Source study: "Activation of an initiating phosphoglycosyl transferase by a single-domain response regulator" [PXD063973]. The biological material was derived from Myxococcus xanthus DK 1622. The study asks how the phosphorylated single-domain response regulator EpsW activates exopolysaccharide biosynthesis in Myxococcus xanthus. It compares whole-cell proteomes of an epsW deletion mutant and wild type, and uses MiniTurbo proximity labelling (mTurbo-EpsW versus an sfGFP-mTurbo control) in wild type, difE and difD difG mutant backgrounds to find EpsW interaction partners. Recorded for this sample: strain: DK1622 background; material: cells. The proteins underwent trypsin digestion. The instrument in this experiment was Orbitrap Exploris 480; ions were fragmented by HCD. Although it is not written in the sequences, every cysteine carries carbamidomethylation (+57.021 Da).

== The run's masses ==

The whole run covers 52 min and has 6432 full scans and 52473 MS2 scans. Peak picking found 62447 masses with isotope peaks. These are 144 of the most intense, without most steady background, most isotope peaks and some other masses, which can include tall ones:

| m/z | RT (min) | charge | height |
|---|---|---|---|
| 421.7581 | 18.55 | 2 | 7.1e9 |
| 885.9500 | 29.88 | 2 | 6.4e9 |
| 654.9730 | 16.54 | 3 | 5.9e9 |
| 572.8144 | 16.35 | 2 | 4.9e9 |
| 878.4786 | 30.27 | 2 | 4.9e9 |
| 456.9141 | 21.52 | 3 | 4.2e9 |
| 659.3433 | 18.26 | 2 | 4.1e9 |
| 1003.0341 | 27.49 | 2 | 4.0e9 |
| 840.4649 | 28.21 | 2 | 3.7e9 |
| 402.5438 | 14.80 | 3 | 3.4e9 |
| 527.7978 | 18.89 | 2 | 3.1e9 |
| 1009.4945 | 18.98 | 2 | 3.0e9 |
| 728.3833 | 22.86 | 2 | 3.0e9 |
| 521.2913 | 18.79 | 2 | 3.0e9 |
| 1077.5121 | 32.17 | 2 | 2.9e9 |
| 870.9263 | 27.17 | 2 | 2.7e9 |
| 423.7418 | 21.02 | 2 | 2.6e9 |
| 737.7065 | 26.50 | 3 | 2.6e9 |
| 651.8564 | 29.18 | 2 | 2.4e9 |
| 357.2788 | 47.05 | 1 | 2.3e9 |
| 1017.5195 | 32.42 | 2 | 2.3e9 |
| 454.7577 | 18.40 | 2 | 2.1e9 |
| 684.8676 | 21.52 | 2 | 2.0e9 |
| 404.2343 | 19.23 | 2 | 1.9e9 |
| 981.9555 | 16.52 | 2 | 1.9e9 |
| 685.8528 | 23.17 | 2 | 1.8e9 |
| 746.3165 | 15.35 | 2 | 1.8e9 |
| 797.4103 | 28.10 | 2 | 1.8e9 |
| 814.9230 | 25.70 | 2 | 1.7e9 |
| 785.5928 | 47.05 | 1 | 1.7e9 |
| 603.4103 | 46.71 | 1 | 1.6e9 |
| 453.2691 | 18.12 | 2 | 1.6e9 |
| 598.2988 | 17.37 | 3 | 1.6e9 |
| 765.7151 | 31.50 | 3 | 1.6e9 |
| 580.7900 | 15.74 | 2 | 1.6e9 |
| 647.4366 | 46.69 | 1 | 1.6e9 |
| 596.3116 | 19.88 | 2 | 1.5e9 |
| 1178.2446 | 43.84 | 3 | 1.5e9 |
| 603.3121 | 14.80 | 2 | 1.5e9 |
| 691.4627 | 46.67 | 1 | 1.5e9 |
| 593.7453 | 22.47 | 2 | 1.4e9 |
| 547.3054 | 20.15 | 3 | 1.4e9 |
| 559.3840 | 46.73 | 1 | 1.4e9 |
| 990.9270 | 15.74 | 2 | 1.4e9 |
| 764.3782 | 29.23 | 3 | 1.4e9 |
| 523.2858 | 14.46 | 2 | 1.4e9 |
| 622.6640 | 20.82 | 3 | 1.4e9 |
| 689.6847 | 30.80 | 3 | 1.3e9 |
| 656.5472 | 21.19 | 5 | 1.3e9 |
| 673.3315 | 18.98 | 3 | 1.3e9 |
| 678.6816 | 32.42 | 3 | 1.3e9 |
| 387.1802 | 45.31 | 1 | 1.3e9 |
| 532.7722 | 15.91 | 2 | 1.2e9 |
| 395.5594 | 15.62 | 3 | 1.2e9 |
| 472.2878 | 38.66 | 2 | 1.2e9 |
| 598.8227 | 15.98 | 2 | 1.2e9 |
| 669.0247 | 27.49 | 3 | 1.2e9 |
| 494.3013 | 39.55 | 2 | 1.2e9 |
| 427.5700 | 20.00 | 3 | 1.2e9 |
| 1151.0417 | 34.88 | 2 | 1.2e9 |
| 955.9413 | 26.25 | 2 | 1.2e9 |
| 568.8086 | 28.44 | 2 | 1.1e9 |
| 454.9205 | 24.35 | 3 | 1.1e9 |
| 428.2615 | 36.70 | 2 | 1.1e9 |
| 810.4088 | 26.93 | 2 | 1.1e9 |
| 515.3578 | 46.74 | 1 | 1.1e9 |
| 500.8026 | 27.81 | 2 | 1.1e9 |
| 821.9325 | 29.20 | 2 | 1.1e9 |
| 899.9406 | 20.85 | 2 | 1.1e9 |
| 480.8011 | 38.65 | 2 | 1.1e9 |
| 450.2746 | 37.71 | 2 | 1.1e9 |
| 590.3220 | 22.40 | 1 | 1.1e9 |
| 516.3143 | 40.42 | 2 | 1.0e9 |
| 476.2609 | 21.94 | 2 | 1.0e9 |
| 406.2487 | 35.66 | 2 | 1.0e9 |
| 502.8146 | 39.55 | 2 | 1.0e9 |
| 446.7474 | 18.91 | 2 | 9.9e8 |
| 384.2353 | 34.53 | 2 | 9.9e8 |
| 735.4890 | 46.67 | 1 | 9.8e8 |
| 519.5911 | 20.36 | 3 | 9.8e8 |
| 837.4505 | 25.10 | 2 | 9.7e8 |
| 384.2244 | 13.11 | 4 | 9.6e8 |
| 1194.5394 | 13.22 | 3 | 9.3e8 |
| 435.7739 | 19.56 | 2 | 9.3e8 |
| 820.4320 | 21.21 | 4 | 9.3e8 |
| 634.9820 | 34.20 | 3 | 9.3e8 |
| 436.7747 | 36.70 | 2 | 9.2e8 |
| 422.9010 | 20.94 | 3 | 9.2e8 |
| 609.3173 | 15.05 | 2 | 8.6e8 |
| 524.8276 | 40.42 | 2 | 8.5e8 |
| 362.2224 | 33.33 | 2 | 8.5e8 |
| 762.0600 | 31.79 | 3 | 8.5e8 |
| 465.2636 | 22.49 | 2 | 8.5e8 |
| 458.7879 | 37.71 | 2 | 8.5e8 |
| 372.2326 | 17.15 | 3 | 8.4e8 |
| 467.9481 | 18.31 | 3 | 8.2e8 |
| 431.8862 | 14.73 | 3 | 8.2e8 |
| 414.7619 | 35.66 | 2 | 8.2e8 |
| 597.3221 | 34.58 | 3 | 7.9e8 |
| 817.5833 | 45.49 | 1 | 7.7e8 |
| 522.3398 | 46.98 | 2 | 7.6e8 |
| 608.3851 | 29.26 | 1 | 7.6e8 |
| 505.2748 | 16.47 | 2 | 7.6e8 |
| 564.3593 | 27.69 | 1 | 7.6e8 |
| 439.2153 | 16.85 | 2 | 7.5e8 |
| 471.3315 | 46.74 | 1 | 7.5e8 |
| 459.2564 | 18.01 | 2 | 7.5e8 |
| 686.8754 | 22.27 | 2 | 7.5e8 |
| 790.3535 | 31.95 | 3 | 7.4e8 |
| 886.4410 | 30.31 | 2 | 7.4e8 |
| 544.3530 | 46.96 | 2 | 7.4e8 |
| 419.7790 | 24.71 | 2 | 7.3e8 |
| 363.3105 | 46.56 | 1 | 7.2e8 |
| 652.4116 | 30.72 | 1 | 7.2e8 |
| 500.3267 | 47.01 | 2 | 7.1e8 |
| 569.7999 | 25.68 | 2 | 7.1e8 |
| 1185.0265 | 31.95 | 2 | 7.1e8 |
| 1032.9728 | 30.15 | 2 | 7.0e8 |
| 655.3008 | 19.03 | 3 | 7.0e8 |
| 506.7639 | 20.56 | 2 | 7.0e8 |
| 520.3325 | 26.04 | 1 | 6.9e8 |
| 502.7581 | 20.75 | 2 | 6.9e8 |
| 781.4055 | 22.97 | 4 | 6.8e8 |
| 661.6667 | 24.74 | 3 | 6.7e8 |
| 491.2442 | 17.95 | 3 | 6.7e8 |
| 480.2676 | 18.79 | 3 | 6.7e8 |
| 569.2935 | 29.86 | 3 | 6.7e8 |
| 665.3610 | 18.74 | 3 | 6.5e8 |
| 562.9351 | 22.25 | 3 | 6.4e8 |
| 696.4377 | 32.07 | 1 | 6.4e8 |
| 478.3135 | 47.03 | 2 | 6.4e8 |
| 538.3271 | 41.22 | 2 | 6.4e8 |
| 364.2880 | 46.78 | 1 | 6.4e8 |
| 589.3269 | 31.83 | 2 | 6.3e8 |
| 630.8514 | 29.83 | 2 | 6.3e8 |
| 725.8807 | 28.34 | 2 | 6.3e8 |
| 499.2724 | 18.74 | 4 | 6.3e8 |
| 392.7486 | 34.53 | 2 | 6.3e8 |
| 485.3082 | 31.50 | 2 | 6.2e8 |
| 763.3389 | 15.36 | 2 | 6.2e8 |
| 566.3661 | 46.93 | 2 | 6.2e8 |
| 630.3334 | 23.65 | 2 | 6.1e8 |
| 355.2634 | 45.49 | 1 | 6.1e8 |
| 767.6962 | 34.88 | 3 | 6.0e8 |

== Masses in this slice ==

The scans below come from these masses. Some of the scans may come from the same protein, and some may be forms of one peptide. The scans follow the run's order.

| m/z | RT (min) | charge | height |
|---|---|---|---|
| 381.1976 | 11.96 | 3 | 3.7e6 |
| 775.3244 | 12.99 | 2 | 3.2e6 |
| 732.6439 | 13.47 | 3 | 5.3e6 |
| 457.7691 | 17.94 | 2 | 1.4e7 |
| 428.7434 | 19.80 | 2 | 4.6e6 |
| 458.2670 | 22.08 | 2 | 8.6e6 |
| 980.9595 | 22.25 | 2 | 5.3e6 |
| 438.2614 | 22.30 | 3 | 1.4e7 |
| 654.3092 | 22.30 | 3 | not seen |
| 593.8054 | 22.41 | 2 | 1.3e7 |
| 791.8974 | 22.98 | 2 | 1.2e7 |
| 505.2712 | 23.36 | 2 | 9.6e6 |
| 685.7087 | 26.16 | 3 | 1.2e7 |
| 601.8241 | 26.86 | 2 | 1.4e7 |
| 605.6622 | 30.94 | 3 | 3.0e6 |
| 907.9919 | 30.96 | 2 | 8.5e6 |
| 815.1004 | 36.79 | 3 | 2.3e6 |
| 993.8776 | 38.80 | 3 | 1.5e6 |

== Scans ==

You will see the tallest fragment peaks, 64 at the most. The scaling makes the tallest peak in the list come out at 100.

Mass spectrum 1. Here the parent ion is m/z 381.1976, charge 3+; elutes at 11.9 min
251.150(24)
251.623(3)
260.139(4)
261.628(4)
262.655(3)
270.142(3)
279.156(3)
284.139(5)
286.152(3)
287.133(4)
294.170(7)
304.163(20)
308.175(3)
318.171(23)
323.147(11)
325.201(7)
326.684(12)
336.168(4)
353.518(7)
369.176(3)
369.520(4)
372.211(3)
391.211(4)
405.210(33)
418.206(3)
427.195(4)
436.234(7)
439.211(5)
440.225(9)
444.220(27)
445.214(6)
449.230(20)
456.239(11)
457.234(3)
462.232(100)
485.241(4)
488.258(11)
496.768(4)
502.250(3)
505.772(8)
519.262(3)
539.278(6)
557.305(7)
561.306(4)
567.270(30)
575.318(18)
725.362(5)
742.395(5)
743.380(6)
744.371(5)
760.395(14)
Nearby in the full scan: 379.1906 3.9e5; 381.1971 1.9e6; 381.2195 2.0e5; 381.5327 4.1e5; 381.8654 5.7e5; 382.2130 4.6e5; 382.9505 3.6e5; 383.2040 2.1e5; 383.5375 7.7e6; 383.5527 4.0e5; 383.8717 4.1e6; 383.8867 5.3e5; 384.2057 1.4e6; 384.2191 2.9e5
Fragment annotation: 251.15 internal LH; 279.16 y5-H2O^2; 284.14 b5^2; 286.15 y2-H2O; 287.13 y2-NH3; 304.16 y2; 323.15 internal HGQ; 405.21 y3; 439.21 b4; 440.23 y8-H2O^2; 444.22 y4-H2O; 449.23 y8^2; 462.23 y4; 496.77 y9-H2O^2; 505.77 y9^2; 539.28 a5; 557.31 y5-H2O; 567.27 b5; 575.32 y5; 760.40 y7
Ranking:
1. MLHGQLGTER | 99%
Source protein: PBS lyase HEAT-like repeat protein (MXAN_1397, Q1DCG9)

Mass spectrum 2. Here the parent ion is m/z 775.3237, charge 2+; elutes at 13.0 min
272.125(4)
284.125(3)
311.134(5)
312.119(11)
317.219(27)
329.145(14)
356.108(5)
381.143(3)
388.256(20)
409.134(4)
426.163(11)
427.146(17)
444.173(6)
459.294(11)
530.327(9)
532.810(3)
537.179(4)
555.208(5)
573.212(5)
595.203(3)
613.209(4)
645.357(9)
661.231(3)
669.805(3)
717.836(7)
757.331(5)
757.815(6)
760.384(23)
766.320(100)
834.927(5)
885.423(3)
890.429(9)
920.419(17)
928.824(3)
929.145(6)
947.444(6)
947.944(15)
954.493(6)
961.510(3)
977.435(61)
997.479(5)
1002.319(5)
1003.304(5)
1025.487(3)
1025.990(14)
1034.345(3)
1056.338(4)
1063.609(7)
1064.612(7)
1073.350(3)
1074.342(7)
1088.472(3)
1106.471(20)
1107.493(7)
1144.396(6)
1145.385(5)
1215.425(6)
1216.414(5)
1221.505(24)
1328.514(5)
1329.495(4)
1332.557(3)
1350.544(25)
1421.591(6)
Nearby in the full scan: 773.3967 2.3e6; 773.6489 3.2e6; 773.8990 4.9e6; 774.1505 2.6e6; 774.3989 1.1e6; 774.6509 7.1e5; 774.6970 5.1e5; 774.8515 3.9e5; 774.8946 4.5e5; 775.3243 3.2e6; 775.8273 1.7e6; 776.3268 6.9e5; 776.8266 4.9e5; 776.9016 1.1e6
Fragment annotation: 311.13 b3-H2O; 312.12 b3-NH3; 317.22 y3; 329.15 b3; 388.26 y4; 426.16 b4-H2O; 427.15 b4-NH3; 444.17 b4; 459.29 y5; 530.33 y6; 555.21 b5-H2O; 573.21 b5; 613.21 b6-NH3; 645.36 y7; 760.38 y8; 766.32 precursor-H2O^2; 920.42 y9; 977.44 y10; 1002.32 b9-H2O; 1003.30 b9-NH3; 1073.35 b10-H2O; 1074.34 b10-NH3; 1088.47 y11-H2O; 1106.47 y11; 1144.40 b11-H2O; 1215.43 b12-H2O; 1216.41 b12-NH3; 1221.51 y12; 1328.51 b13-H2O; 1329.50 b13-NH3; 1350.54 y13; 1421.59 y14
Ranking:
1. QAEDEGCDDAAALGK | 99%
Source protein: PBS lyase HEAT-like repeat protein (MXAN_1397, Q1DCG9)

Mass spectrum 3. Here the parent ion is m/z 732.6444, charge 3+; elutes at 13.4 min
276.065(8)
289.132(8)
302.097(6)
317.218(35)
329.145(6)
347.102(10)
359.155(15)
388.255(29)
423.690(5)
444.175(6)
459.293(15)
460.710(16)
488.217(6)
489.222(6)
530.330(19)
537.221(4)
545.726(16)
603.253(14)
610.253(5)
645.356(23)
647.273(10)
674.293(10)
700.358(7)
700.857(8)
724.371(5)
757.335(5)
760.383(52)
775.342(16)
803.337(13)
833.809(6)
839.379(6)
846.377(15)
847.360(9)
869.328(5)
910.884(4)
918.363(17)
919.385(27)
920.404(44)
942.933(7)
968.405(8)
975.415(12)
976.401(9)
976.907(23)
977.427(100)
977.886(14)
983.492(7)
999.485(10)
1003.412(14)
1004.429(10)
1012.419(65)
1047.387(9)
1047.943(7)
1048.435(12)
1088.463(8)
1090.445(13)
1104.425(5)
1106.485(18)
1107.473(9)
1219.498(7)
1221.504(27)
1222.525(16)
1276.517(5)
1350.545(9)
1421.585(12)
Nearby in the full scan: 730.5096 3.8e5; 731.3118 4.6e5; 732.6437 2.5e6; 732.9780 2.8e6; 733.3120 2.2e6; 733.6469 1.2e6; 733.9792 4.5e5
Relative to scan 2, the neutral mass is about 646.28 Da heavier. Shared peaks include that scan's y7, y8, y9, y10, y11, y12, y13 and y14. Moved by the same mass: scan 2's b3 to 975.42 (b9 here), b4 to 1090.45 (b10 here), b5 to 1219.50 (b11 here).
Fragment annotation: 276.07 internal DC; 289.13 internal CK; 302.10 internal DEG; 317.22 y3; 329.15 internal QAE; 347.10 internal ADC; 359.16 b4; 388.26 y4; 423.69 b8^2; 444.18 internal QAED; 459.29 y5; 460.71 y9^2; 488.22 b9^2; 489.22 y10^2; 530.33 y6; 537.22 b10-NH3^2; 545.73 b10^2; 610.25 b11^2; 645.36 y7; 647.27 b6; 757.34 b7-H2O; 760.38 y8; 775.34 b7; 833.81 b15^2; 839.38 y16^2; 846.38 b8; 869.33 b16^2; 910.88 y17-NH3^2; 919.39 y17^2; 920.40 y9; 968.41 y18-NH3^2; 975.42 b9; 976.91 y18^2; 977.43 y10; 1003.41 y19-H2O^2; 1012.42 y19^2; 1047.94 y20^2; 1088.46 y11-H2O; 1090.45 b10; 1106.49 y11; 1219.50 b11; 1221.50 y12; 1276.52 b12; 1350.55 y13; 1421.59 y14
Ranking:
1. TAADCKQAEDEGCDDAAALGK | 99%
Source protein: PBS lyase HEAT-like repeat protein (MXAN_1397, Q1DCG9)

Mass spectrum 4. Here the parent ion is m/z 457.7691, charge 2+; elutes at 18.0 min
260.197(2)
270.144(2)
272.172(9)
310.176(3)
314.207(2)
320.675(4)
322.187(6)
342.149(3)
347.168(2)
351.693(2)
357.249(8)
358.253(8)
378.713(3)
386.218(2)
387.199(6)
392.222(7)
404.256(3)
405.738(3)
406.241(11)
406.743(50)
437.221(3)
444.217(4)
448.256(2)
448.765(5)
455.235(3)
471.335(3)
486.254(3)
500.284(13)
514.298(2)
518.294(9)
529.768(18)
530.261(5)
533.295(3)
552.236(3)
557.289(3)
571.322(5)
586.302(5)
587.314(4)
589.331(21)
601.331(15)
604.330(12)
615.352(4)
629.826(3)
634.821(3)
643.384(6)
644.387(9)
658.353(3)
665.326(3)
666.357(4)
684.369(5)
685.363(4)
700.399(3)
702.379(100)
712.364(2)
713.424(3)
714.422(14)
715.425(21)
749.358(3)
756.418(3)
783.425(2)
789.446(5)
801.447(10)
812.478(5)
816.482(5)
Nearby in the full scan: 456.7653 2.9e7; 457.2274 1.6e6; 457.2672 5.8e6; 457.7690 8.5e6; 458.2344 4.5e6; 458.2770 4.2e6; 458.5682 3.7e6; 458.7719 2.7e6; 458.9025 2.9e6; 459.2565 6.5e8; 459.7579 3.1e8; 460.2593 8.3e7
Fragment annotation: 272.17 y2; 314.21 b3; 351.69 y6^2; 387.20 y3; 392.22 y7-H2O^2; 448.77 precursor-H2O^2; 500.28 y4; 601.33 y5; 684.37 y6-H2O; 702.38 y6; 801.45 y7
Ranking:
1. LVTTLDRP | 99%
Source protein: PBS lyase HEAT-like repeat protein (MXAN_1397, Q1DCG9)

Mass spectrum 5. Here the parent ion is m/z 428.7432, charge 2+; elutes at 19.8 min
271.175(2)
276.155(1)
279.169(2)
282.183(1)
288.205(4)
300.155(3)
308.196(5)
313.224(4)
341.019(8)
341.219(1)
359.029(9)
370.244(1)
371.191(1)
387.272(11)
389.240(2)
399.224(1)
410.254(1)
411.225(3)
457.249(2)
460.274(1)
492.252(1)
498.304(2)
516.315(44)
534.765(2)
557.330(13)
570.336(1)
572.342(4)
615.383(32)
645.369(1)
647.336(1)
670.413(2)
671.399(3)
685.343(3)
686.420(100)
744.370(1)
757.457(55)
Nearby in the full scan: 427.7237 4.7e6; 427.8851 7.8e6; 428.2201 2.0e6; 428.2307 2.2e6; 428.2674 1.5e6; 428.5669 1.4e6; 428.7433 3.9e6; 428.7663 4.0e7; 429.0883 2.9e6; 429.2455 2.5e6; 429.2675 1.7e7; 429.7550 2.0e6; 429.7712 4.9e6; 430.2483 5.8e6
Fragment annotation: 276.16 y2; 279.17 y5^2; 300.16 b3; 389.24 y3; 460.27 y4; 557.33 y5; 670.41 y6
Ranking:
1. DALPALEK | 90%
Source protein: PBS lyase HEAT-like repeat protein (MXAN_1397, Q1DCG9)
Another precursor seems to contribute: VAAVEVLR [z=2] - 288.21 y2; 341.22 b4; 387.27 y3; 516.32 y4; 615.38 y5; 686.42 y6; 757.46 y7

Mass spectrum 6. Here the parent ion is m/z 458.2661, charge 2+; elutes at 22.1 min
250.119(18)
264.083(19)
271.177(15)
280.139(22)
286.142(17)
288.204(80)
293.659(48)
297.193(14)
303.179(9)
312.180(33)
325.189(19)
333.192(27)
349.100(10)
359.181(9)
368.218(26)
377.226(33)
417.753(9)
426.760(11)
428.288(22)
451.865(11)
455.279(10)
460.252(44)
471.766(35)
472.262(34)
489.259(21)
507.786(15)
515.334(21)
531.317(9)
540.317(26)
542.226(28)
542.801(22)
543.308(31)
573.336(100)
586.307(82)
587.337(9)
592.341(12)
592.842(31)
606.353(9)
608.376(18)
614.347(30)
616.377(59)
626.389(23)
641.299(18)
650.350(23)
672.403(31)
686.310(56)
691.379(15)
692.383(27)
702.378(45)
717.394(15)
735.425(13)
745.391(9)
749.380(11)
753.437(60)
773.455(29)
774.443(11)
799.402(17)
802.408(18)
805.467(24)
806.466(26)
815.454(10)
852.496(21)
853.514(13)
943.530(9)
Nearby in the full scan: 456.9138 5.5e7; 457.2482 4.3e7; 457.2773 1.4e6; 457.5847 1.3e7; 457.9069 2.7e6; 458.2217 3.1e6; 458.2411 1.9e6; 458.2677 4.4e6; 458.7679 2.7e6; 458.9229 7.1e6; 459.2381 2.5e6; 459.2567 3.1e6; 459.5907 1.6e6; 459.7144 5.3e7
Fragment annotation: 271.18 y2-NH3; 288.20 y2; 325.19 b4-H2O; 460.25 y4; 573.34 y5; 672.40 y6; 773.46 y7
Ranking:
1. AATVLGDLR | 90%
Source protein: PBS lyase HEAT-like repeat protein (MXAN_1397, Q1DCG9)

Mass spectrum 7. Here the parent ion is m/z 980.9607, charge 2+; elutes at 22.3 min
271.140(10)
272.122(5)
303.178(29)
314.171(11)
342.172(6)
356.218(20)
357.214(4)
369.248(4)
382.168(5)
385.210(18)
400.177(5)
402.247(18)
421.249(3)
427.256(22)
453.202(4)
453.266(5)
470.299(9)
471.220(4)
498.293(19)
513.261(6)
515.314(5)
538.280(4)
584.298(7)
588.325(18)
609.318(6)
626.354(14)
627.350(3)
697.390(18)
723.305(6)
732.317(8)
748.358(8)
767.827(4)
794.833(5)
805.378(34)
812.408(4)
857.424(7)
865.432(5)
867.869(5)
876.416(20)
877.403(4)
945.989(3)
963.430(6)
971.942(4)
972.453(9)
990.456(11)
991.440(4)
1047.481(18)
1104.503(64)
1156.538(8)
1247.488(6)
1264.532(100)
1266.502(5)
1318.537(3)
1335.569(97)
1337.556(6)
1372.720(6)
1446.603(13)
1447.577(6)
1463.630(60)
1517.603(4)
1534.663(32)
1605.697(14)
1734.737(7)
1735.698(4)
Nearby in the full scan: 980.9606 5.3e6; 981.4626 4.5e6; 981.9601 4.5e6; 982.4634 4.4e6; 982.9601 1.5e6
Fragment annotation: 271.14 internal AAQ; 272.12 internal EAA; 303.18 y2; 314.17 internal LEA; 356.22 b3; 385.21 internal LEAA; 402.25 y3; 427.26 b4; 470.30 a5; 498.29 b5; 588.33 y4; 609.32 b6-NH3; 626.35 b6; 697.39 b7; 732.32 y13^2; 748.36 y5; 767.83 y14^2; 794.83 y15-NH3^2; 805.38 y6; 857.42 b8; 867.87 y16^2; 876.42 y7; 972.45 precursor-NH3^2; 990.46 y8; 1047.48 y9; 1104.50 y10; 1156.54 b12; 1264.53 y11; 1318.54 y12-NH3; 1335.57 y12; 1446.60 y13-NH3; 1463.63 y13; 1534.66 y14; 1605.70 y15; 1734.74 y16
Ranking:
1. LLEAAQACGGNAGCWVQR | 99%
Source protein: PBS lyase HEAT-like repeat protein (MXAN_1397, Q1DCG9)

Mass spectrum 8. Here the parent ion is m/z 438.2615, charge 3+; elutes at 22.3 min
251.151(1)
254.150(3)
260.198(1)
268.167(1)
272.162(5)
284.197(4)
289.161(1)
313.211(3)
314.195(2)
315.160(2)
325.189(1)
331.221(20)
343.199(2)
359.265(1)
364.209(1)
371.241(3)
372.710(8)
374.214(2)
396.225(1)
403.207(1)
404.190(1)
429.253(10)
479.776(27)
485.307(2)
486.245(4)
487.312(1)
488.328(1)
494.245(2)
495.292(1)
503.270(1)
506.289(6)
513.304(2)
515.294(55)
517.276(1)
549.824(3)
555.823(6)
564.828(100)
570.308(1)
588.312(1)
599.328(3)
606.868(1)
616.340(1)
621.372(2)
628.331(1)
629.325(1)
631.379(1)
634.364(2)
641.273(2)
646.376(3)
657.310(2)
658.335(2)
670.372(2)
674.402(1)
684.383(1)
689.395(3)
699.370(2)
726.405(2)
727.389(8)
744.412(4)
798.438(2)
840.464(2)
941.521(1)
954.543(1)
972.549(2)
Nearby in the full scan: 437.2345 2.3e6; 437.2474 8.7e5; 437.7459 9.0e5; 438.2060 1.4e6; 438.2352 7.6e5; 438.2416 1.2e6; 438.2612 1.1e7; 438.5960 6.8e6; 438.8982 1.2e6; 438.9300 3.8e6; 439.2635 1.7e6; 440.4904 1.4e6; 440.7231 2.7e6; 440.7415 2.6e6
Fragment annotation: 254.15 internal VAT-H2O; 272.16 internal VAT; 284.20 b3; 313.21 y2-H2O; 314.20 y2-NH3; 331.22 y2; 343.20 internal ATLG; 372.71 y7^2; 429.25 y8^2; 479.78 y9^2; 486.25 y4-NH3; 503.27 y4; 506.29 y10-H2O^2; 515.29 y10^2; 555.82 y11-H2O^2; 564.83 y11^2; 599.33 y5-NH3; 621.37 y12^2; 726.41 y7-H2O; 727.39 y7-NH3; 744.41 y7; 840.46 y8-NH3; 941.52 y9-NH3
Ranking:
1. AIVATLGAIGDRR | 99%
Source protein: PBS lyase HEAT-like repeat protein (MXAN_1397, Q1DCG9)

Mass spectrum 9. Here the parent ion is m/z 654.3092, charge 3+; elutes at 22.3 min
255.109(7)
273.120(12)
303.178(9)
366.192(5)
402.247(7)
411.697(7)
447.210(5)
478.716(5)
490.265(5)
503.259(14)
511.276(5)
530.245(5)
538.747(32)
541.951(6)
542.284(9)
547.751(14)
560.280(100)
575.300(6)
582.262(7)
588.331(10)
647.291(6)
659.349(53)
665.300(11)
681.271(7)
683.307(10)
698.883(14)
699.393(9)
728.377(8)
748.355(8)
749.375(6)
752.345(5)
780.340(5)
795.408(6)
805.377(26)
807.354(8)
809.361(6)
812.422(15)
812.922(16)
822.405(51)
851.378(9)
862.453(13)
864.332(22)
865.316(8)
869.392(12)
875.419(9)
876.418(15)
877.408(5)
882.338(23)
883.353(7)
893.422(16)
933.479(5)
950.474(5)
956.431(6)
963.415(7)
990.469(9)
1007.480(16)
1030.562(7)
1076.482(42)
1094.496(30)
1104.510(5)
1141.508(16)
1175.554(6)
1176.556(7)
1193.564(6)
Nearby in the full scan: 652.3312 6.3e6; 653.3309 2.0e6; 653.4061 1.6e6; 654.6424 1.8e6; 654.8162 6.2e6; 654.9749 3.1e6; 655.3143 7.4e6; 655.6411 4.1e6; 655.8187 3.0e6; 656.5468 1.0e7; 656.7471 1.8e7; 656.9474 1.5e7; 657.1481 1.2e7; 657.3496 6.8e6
The same neutral mass as scan 7, in a different charge state and at about the same time. Recurring here: that scan's y2, y3, y4, y5, y6, y7, y8 and y10.
Fragment annotation: 303.18 y2; 402.25 y3; 588.33 y4; 748.36 y5; 805.38 y6; 876.42 y7; 990.47 y8; 1104.51 y10
Ranking:
1. LLEAAQACGGNAGCWVQR | 90%
Source protein: PBS lyase HEAT-like repeat protein (MXAN_1397, Q1DCG9)
Another precursor seems to contribute: NAHSATTWSGQYVGGAEAR [z=3] - 503.26 y5; 560.28 y6; 582.26 b6; 659.35 y7; 869.39 b8; 950.47 y9; 956.43 b9; 1141.51 b11

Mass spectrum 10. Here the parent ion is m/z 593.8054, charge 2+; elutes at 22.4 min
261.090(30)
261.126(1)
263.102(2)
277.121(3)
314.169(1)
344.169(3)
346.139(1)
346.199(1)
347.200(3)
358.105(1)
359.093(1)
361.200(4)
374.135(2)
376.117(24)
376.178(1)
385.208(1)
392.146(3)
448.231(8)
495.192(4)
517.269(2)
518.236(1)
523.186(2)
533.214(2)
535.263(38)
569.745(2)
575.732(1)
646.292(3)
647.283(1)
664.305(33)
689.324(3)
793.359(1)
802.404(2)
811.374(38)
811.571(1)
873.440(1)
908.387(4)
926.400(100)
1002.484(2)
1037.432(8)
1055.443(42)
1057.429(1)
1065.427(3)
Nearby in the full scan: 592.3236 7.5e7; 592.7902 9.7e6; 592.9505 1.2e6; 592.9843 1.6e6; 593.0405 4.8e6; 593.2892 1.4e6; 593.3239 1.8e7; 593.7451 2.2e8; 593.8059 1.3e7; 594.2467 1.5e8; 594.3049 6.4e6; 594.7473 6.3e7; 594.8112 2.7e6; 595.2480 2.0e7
Fragment annotation: 314.17 b3; 385.21 b4; 517.27 y5; 689.32 y7; 802.40 y8; 873.44 y9; 1002.48 y10
Ranking:
1. AIEALGDIGDGR | 90%
Source protein: PBS lyase HEAT-like repeat protein (MXAN_1397, Q1DCG9)
Another precursor seems to contribute: MEDFESSWR [z=2] - 261.09 b2; 361.20 y2; 376.12 b3; 448.23 y3; 523.19 b4; 535.26 y4; 664.31 y5; 811.37 y6; 926.40 y7; 1055.44 y8

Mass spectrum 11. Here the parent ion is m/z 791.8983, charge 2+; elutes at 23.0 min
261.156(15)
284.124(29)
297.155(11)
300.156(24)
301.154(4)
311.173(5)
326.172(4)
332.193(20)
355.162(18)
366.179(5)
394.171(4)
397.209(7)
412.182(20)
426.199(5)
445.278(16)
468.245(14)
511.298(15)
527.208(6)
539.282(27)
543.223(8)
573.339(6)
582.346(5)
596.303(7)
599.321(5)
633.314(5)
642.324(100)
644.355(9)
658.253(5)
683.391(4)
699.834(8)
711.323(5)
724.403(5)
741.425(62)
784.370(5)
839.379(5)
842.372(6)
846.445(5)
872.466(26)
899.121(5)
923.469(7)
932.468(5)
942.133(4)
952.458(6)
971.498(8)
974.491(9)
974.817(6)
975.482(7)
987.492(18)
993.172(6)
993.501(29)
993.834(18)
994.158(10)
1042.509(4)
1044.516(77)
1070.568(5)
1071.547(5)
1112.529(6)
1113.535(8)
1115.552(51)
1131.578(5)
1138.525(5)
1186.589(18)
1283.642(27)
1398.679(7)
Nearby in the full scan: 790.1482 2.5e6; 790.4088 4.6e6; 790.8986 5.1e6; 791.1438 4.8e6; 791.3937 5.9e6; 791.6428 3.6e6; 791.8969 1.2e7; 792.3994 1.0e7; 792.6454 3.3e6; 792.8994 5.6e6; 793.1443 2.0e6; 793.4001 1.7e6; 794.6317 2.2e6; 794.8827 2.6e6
Fragment annotation: 261.16 y2; 284.12 internal DPA; 297.16 internal PAQ; 300.16 b3; 326.17 internal LDP; 332.19 y3; 355.16 internal DPAA; 397.21 b4; 412.18 internal PAAGD; 445.28 y4; 468.25 b5; 539.28 b6; 543.22 internal PAAGDM; 573.34 y5; 596.30 b7; 633.31 y13-H2O^2; 642.32 y13^2; 699.83 y14^2; 724.40 y7-NH3; 741.43 y7; 842.37 b9; 872.47 y8; 987.49 y9; 1044.52 y10; 1115.55 y11; 1138.53 b12; 1186.59 y12; 1283.64 y13; 1398.68 y14
Ranking:
1. ALDPAAGDMPAQLANK | 99%
Source protein: PBS lyase HEAT-like repeat protein (MXAN_1397, Q1DCG9)

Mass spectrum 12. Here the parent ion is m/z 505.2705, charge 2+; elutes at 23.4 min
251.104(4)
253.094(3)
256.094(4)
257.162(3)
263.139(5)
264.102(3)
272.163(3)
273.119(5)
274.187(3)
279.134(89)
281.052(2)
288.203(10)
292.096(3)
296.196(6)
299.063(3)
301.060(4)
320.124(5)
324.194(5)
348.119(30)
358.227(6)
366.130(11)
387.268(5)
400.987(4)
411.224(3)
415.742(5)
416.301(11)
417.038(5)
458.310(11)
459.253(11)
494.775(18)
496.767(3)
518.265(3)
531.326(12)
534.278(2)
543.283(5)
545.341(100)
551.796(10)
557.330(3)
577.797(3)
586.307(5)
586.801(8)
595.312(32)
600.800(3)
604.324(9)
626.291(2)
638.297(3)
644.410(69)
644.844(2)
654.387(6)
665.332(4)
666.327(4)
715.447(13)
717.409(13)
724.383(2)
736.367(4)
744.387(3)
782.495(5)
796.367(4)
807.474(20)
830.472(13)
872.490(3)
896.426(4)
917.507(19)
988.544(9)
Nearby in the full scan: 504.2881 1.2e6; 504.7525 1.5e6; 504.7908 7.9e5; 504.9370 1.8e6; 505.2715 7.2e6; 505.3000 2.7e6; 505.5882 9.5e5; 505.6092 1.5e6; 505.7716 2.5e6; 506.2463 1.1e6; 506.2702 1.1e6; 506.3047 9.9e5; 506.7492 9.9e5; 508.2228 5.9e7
Fragment annotation: 257.16 y2-NH3; 272.16 internal SAL; 274.19 y2; 348.12 b3-H2O; 366.13 b3; 387.27 y3; 458.31 y4; 545.34 y5; 644.41 y6; 807.47 y7
Ranking:
1. DSYVSALVR | 99%
Source protein: PBS lyase HEAT-like repeat protein (MXAN_1397, Q1DCG9)

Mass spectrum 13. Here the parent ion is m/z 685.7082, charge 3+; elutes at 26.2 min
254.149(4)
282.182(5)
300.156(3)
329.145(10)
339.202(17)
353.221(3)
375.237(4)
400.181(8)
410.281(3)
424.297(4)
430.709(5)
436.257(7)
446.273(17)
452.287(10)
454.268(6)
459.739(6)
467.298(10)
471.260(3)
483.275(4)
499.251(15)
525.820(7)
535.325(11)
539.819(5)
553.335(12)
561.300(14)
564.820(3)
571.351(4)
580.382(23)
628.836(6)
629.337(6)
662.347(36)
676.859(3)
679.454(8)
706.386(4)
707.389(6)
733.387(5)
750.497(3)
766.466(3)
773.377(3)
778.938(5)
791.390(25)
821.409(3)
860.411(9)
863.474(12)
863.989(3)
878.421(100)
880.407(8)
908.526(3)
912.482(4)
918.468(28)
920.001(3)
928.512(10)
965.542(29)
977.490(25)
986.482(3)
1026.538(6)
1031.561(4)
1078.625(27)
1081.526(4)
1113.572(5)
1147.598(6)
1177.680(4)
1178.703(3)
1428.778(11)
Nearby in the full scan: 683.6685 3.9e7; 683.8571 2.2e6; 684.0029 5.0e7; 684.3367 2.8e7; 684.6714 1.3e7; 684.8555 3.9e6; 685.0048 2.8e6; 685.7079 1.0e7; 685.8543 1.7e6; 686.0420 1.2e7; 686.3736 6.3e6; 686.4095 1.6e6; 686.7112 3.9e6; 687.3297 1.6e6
Fragment annotation: 282.18 internal PLA; 300.16 internal EAV; 329.15 b3; 339.20 internal PLAG; 375.24 y3; 400.18 b4; 430.71 y8-H2O^2; 446.27 y4; 452.29 internal PLAGL; 471.26 a5; 483.28 b10^2; 499.25 b5; 539.82 b11^2; 561.30 y5; 662.35 y6; 706.39 b7-H2O; 773.38 y7-H2O; 778.94 y15^2; 791.39 y7; 860.41 y8-H2O; 863.99 y17^2; 878.42 y8; 908.53 b9; 920.00 y18-NH3^2; 928.51 y18^2; 965.54 b10; 977.49 y9; 1078.63 b11; 1147.60 y11; 1428.78 y14
Ranking:
1. AQEAVKPLAGLVSETDATVR | 99%
Source protein: PBS lyase HEAT-like repeat protein (MXAN_1397, Q1DCG9)

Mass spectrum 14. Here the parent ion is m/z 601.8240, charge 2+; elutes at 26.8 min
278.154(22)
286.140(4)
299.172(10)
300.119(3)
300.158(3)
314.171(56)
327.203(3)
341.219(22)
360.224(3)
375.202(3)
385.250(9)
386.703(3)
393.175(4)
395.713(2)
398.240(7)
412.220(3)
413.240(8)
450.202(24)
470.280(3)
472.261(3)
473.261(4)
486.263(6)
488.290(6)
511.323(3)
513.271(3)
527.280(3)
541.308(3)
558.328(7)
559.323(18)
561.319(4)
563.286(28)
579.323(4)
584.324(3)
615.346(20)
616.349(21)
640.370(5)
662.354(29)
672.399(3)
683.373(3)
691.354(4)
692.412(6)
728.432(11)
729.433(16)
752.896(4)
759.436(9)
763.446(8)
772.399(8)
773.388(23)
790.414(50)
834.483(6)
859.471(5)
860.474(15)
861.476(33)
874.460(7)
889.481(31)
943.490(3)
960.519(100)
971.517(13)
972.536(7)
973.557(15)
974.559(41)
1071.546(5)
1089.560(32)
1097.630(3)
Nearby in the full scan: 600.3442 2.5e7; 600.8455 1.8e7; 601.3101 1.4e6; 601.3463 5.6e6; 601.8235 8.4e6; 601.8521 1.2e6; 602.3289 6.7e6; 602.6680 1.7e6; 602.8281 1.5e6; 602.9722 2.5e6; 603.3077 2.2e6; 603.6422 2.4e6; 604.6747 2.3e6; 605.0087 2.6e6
Fragment annotation: 278.15 y2; 286.14 internal LGD; 299.17 internal AVQ; 300.16 internal EAV; 314.17 b3; 327.20 internal VQV; 386.70 y7-H2O^2; 395.71 y7^2; 398.24 internal AVQV; 413.24 b4; 450.20 y4; 563.29 y5; 640.37 b6; 662.35 y6; 772.40 y7-H2O; 773.39 y7-NH3; 790.41 y7; 889.48 y8; 943.49 y9-NH3; 960.52 y9; 1071.55 y10-H2O; 1089.56 y10
Ranking:
1. IEAVQVLGDMK | 99%
Source protein: PBS lyase HEAT-like repeat protein (MXAN_1397, Q1DCG9)
Another precursor seems to contribute: NIIMIGPTGVGK [z=2] - 341.22 b3; 360.22 y4; 472.26 b4; 558.33 y6; 615.35 y7; 728.43 y8; 859.47 y9

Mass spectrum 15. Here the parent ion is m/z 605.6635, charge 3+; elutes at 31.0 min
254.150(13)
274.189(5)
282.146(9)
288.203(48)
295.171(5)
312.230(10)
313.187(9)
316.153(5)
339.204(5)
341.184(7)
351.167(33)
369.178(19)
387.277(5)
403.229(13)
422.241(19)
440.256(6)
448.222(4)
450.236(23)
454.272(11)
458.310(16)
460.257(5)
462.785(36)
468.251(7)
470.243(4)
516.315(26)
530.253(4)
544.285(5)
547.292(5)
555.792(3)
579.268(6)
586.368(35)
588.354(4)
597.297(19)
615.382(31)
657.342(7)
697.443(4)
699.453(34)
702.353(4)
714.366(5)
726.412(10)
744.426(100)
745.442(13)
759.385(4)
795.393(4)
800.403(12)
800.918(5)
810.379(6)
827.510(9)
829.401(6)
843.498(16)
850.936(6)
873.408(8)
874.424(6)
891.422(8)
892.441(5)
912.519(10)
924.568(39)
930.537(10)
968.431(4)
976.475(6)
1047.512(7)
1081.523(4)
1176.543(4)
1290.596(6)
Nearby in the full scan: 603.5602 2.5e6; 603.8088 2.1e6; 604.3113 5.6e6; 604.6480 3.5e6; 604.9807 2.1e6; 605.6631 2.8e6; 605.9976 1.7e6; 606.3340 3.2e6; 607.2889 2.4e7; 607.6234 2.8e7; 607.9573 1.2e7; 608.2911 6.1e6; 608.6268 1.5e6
Fragment annotation: 274.19 y2; 313.19 b3; 339.20 internal PQI; 387.28 y3; 454.27 y8-NH3^2; 458.31 y4; 460.26 b4; 462.79 y8^2; 544.29 b5-NH3; 586.37 y5; 657.34 b6-H2O; 699.45 y6; 827.51 y7; 873.41 b8-H2O; 891.42 b8; 924.57 y8
Ranking:
1. QLAFTNTDPQIQALVR | 99%
Source protein: PBS lyase HEAT-like repeat protein (MXAN_1397, Q1DCG9)

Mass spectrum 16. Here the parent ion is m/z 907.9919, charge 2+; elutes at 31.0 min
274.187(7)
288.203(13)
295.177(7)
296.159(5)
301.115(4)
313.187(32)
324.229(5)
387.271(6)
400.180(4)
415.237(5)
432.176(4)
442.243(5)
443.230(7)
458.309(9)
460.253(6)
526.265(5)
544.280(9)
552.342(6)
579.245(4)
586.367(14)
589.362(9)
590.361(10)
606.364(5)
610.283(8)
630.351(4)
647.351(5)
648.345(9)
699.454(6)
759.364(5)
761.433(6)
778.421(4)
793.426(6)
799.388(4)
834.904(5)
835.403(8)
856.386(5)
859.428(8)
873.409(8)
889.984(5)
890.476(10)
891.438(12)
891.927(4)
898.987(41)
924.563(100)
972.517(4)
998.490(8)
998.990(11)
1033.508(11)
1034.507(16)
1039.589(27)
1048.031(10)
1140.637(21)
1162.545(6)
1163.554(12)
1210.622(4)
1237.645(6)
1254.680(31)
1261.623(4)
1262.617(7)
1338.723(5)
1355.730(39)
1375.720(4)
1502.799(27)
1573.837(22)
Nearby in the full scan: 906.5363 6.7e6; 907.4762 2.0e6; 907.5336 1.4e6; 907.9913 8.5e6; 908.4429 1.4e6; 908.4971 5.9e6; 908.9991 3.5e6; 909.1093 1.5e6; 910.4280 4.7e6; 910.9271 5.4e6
The same neutral mass as scan 15, in a different charge state and at about the same time. The peaks in common include that scan's b3, b4, y2, y3, y4, y5, y6 and y8.
Fragment annotation: 274.19 y2; 295.18 b3-H2O; 296.16 b3-NH3; 313.19 b3; 387.27 y3; 432.18 internal TNTD; 442.24 b4-H2O; 443.23 b4-NH3; 458.31 y4; 460.25 b4; 544.28 b5-NH3; 586.37 y5; 699.45 y6; 759.36 b7-NH3; 778.42 y14-H2O^2; 873.41 b8-H2O; 898.99 precursor-H2O^2; 924.56 y8; 1039.59 y9; 1140.64 y10; 1237.65 y11-NH3; 1254.68 y11; 1355.73 y12; 1502.80 y13; 1573.84 y14
Ranking:
1. QLAFTNTDPQIQALVR | 99%
Source protein: PBS lyase HEAT-like repeat protein (MXAN_1397, Q1DCG9)
Another precursor seems to contribute: VEPLLVEPYALGNDQR [z=2] - 552.34 b5; 1033.51 y9; 1162.55 y10; 1261.62 y11

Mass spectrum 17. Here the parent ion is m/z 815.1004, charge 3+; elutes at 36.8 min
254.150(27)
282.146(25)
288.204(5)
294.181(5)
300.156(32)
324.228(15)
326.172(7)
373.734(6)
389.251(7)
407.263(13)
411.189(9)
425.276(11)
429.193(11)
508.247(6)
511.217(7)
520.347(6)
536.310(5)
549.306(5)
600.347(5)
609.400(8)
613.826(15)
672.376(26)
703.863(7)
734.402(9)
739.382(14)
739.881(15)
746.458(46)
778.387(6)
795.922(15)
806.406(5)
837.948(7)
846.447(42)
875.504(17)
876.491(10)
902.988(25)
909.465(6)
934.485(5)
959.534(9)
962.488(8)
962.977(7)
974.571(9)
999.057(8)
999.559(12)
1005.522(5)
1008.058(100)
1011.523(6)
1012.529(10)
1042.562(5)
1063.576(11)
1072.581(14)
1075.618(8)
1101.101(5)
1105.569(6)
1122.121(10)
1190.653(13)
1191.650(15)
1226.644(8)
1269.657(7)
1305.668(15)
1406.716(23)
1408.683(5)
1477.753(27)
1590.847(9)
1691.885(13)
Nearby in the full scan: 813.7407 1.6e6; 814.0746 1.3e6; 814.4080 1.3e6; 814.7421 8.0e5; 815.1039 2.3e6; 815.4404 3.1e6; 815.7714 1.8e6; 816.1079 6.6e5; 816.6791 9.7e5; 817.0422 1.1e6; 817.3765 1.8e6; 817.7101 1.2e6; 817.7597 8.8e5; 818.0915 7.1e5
Fragment annotation: 282.15 b3-H2O; 300.16 b3; 324.23 internal PLI; 326.17 internal VEP; 373.73 y6^2; 389.25 y3; 411.19 b4-H2O; 425.28 internal PLIT; 429.19 b4; 508.25 b5-H2O; 609.40 internal PLITLA; 703.86 y12^2; 734.40 b7-H2O; 739.38 y13^2; 739.88 y13^2 M+1; 746.46 y6; 795.92 y14^2; 846.45 y15^2; 875.50 y7; 902.99 y16^2; 959.53 y17^2; 974.57 y8; 999.06 y18-H2O^2; 999.56 y18-H2O^2 M+1; 1008.06 y18^2; 1063.58 y19-H2O^2; 1072.58 y19^2; 1075.62 y9; 1122.12 y20^2; 1190.65 y10; 1191.65 y10 M+1; 1305.67 y11; 1406.72 y12; 1477.75 y13; 1590.85 y14; 1691.89 y15
Ranking:
1. EAVEPLITLATDDTVEPFLNKK | 99%
Source protein: PBS lyase HEAT-like repeat protein (MXAN_1397, Q1DCG9)

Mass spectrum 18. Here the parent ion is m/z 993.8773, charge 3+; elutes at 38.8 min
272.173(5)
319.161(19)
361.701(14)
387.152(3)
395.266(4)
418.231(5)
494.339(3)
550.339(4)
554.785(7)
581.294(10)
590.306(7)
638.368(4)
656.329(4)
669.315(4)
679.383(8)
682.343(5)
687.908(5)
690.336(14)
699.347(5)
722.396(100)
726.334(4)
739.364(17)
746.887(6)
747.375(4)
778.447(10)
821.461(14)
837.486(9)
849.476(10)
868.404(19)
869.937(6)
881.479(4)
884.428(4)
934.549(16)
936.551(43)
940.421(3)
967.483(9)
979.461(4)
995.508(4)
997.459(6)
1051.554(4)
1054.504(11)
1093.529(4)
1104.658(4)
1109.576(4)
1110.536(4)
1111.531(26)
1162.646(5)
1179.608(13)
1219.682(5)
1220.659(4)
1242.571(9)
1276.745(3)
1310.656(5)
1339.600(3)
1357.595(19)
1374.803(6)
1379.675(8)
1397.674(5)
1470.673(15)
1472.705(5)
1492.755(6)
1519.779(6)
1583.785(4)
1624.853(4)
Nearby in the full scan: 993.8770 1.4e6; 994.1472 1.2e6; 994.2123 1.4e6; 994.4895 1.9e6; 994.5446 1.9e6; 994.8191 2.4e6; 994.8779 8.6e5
Fragment annotation: 272.17 y2; 361.70 y6^2; 387.15 internal VDDG; 395.27 b4; 494.34 b5; 669.32 internal PELVDD; 679.38 y13-H2O^2; 722.40 y6; 821.46 y7; 837.49 b10; 934.55 y8; 936.55 b11; 1104.66 y10; 1162.65 b13; 1219.68 y11; 1374.80 b15
Ranking:
1. VPVVVTGAGGVPELVDDGVDGILVPPQQPR | 90%
Source protein: Glycosyl transferase, group 1 family protein (MXAN_7445, Q1CVM3)

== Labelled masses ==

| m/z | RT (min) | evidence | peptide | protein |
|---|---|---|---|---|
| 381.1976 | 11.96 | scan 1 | MLHGQLGTER | PBS lyase HEAT-like repeat protein (Q1DCG9) |
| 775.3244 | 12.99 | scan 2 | QAEDEGCDDAAALGK | PBS lyase HEAT-like repeat protein (Q1DCG9) |
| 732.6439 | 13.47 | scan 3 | TAADCKQAEDEGCDDAAALGK | PBS lyase HEAT-like repeat protein (Q1DCG9) |
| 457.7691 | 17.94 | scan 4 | LVTTLDRP | PBS lyase HEAT-like repeat protein (Q1DCG9) |
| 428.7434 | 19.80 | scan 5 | DALPALEK | PBS lyase HEAT-like repeat protein (Q1DCG9) |
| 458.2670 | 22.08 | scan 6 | AATVLGDLR | PBS lyase HEAT-like repeat protein (Q1DCG9) |
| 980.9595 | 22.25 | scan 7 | LLEAAQACGGNAGCWVQR | PBS lyase HEAT-like repeat protein (Q1DCG9) |
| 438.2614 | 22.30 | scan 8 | AIVATLGAIGDRR | PBS lyase HEAT-like repeat protein (Q1DCG9) |
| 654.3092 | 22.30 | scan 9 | LLEAAQACGGNAGCWVQR | PBS lyase HEAT-like repeat protein (Q1DCG9) |
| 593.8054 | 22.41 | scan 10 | AIEALGDIGDGR | PBS lyase HEAT-like repeat protein (Q1DCG9) |
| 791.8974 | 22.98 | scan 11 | ALDPAAGDMPAQLANK | PBS lyase HEAT-like repeat protein (Q1DCG9) |
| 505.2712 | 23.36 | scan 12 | DSYVSALVR | PBS lyase HEAT-like repeat protein (Q1DCG9) |
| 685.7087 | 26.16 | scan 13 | AQEAVKPLAGLVSETDATVR | PBS lyase HEAT-like repeat protein (Q1DCG9) |
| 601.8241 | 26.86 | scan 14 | IEAVQVLGDMK | PBS lyase HEAT-like repeat protein (Q1DCG9) |
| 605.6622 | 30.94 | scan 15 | QLAFTNTDPQIQALVR | PBS lyase HEAT-like repeat protein (Q1DCG9) |
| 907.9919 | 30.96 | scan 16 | QLAFTNTDPQIQALVR | PBS lyase HEAT-like repeat protein (Q1DCG9) |
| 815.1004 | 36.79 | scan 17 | EAVEPLITLATDDTVEPFLNKK | PBS lyase HEAT-like repeat protein (Q1DCG9) |
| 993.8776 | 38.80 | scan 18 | VPVVVTGAGGVPELVDDGVDGILVPPQQPR | Glycosyl transferase, group 1 family protein (Q1CVM3) |

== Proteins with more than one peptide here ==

- Scans 1, 2, 3, 4, 5, 6, 7, 8, 9, 10, 11, 12, 13, 14, 15, 16 and 17: 15 peptides of PBS lyase HEAT-like repeat protein (MXAN_1397, Q1DCG9). These scans cover residues 63-72, 99-127, 145-155, 158-191, 257-265, 276-291, 303-331, 336-343, 383-403, 415-432 and 524-531 of its 531 residues.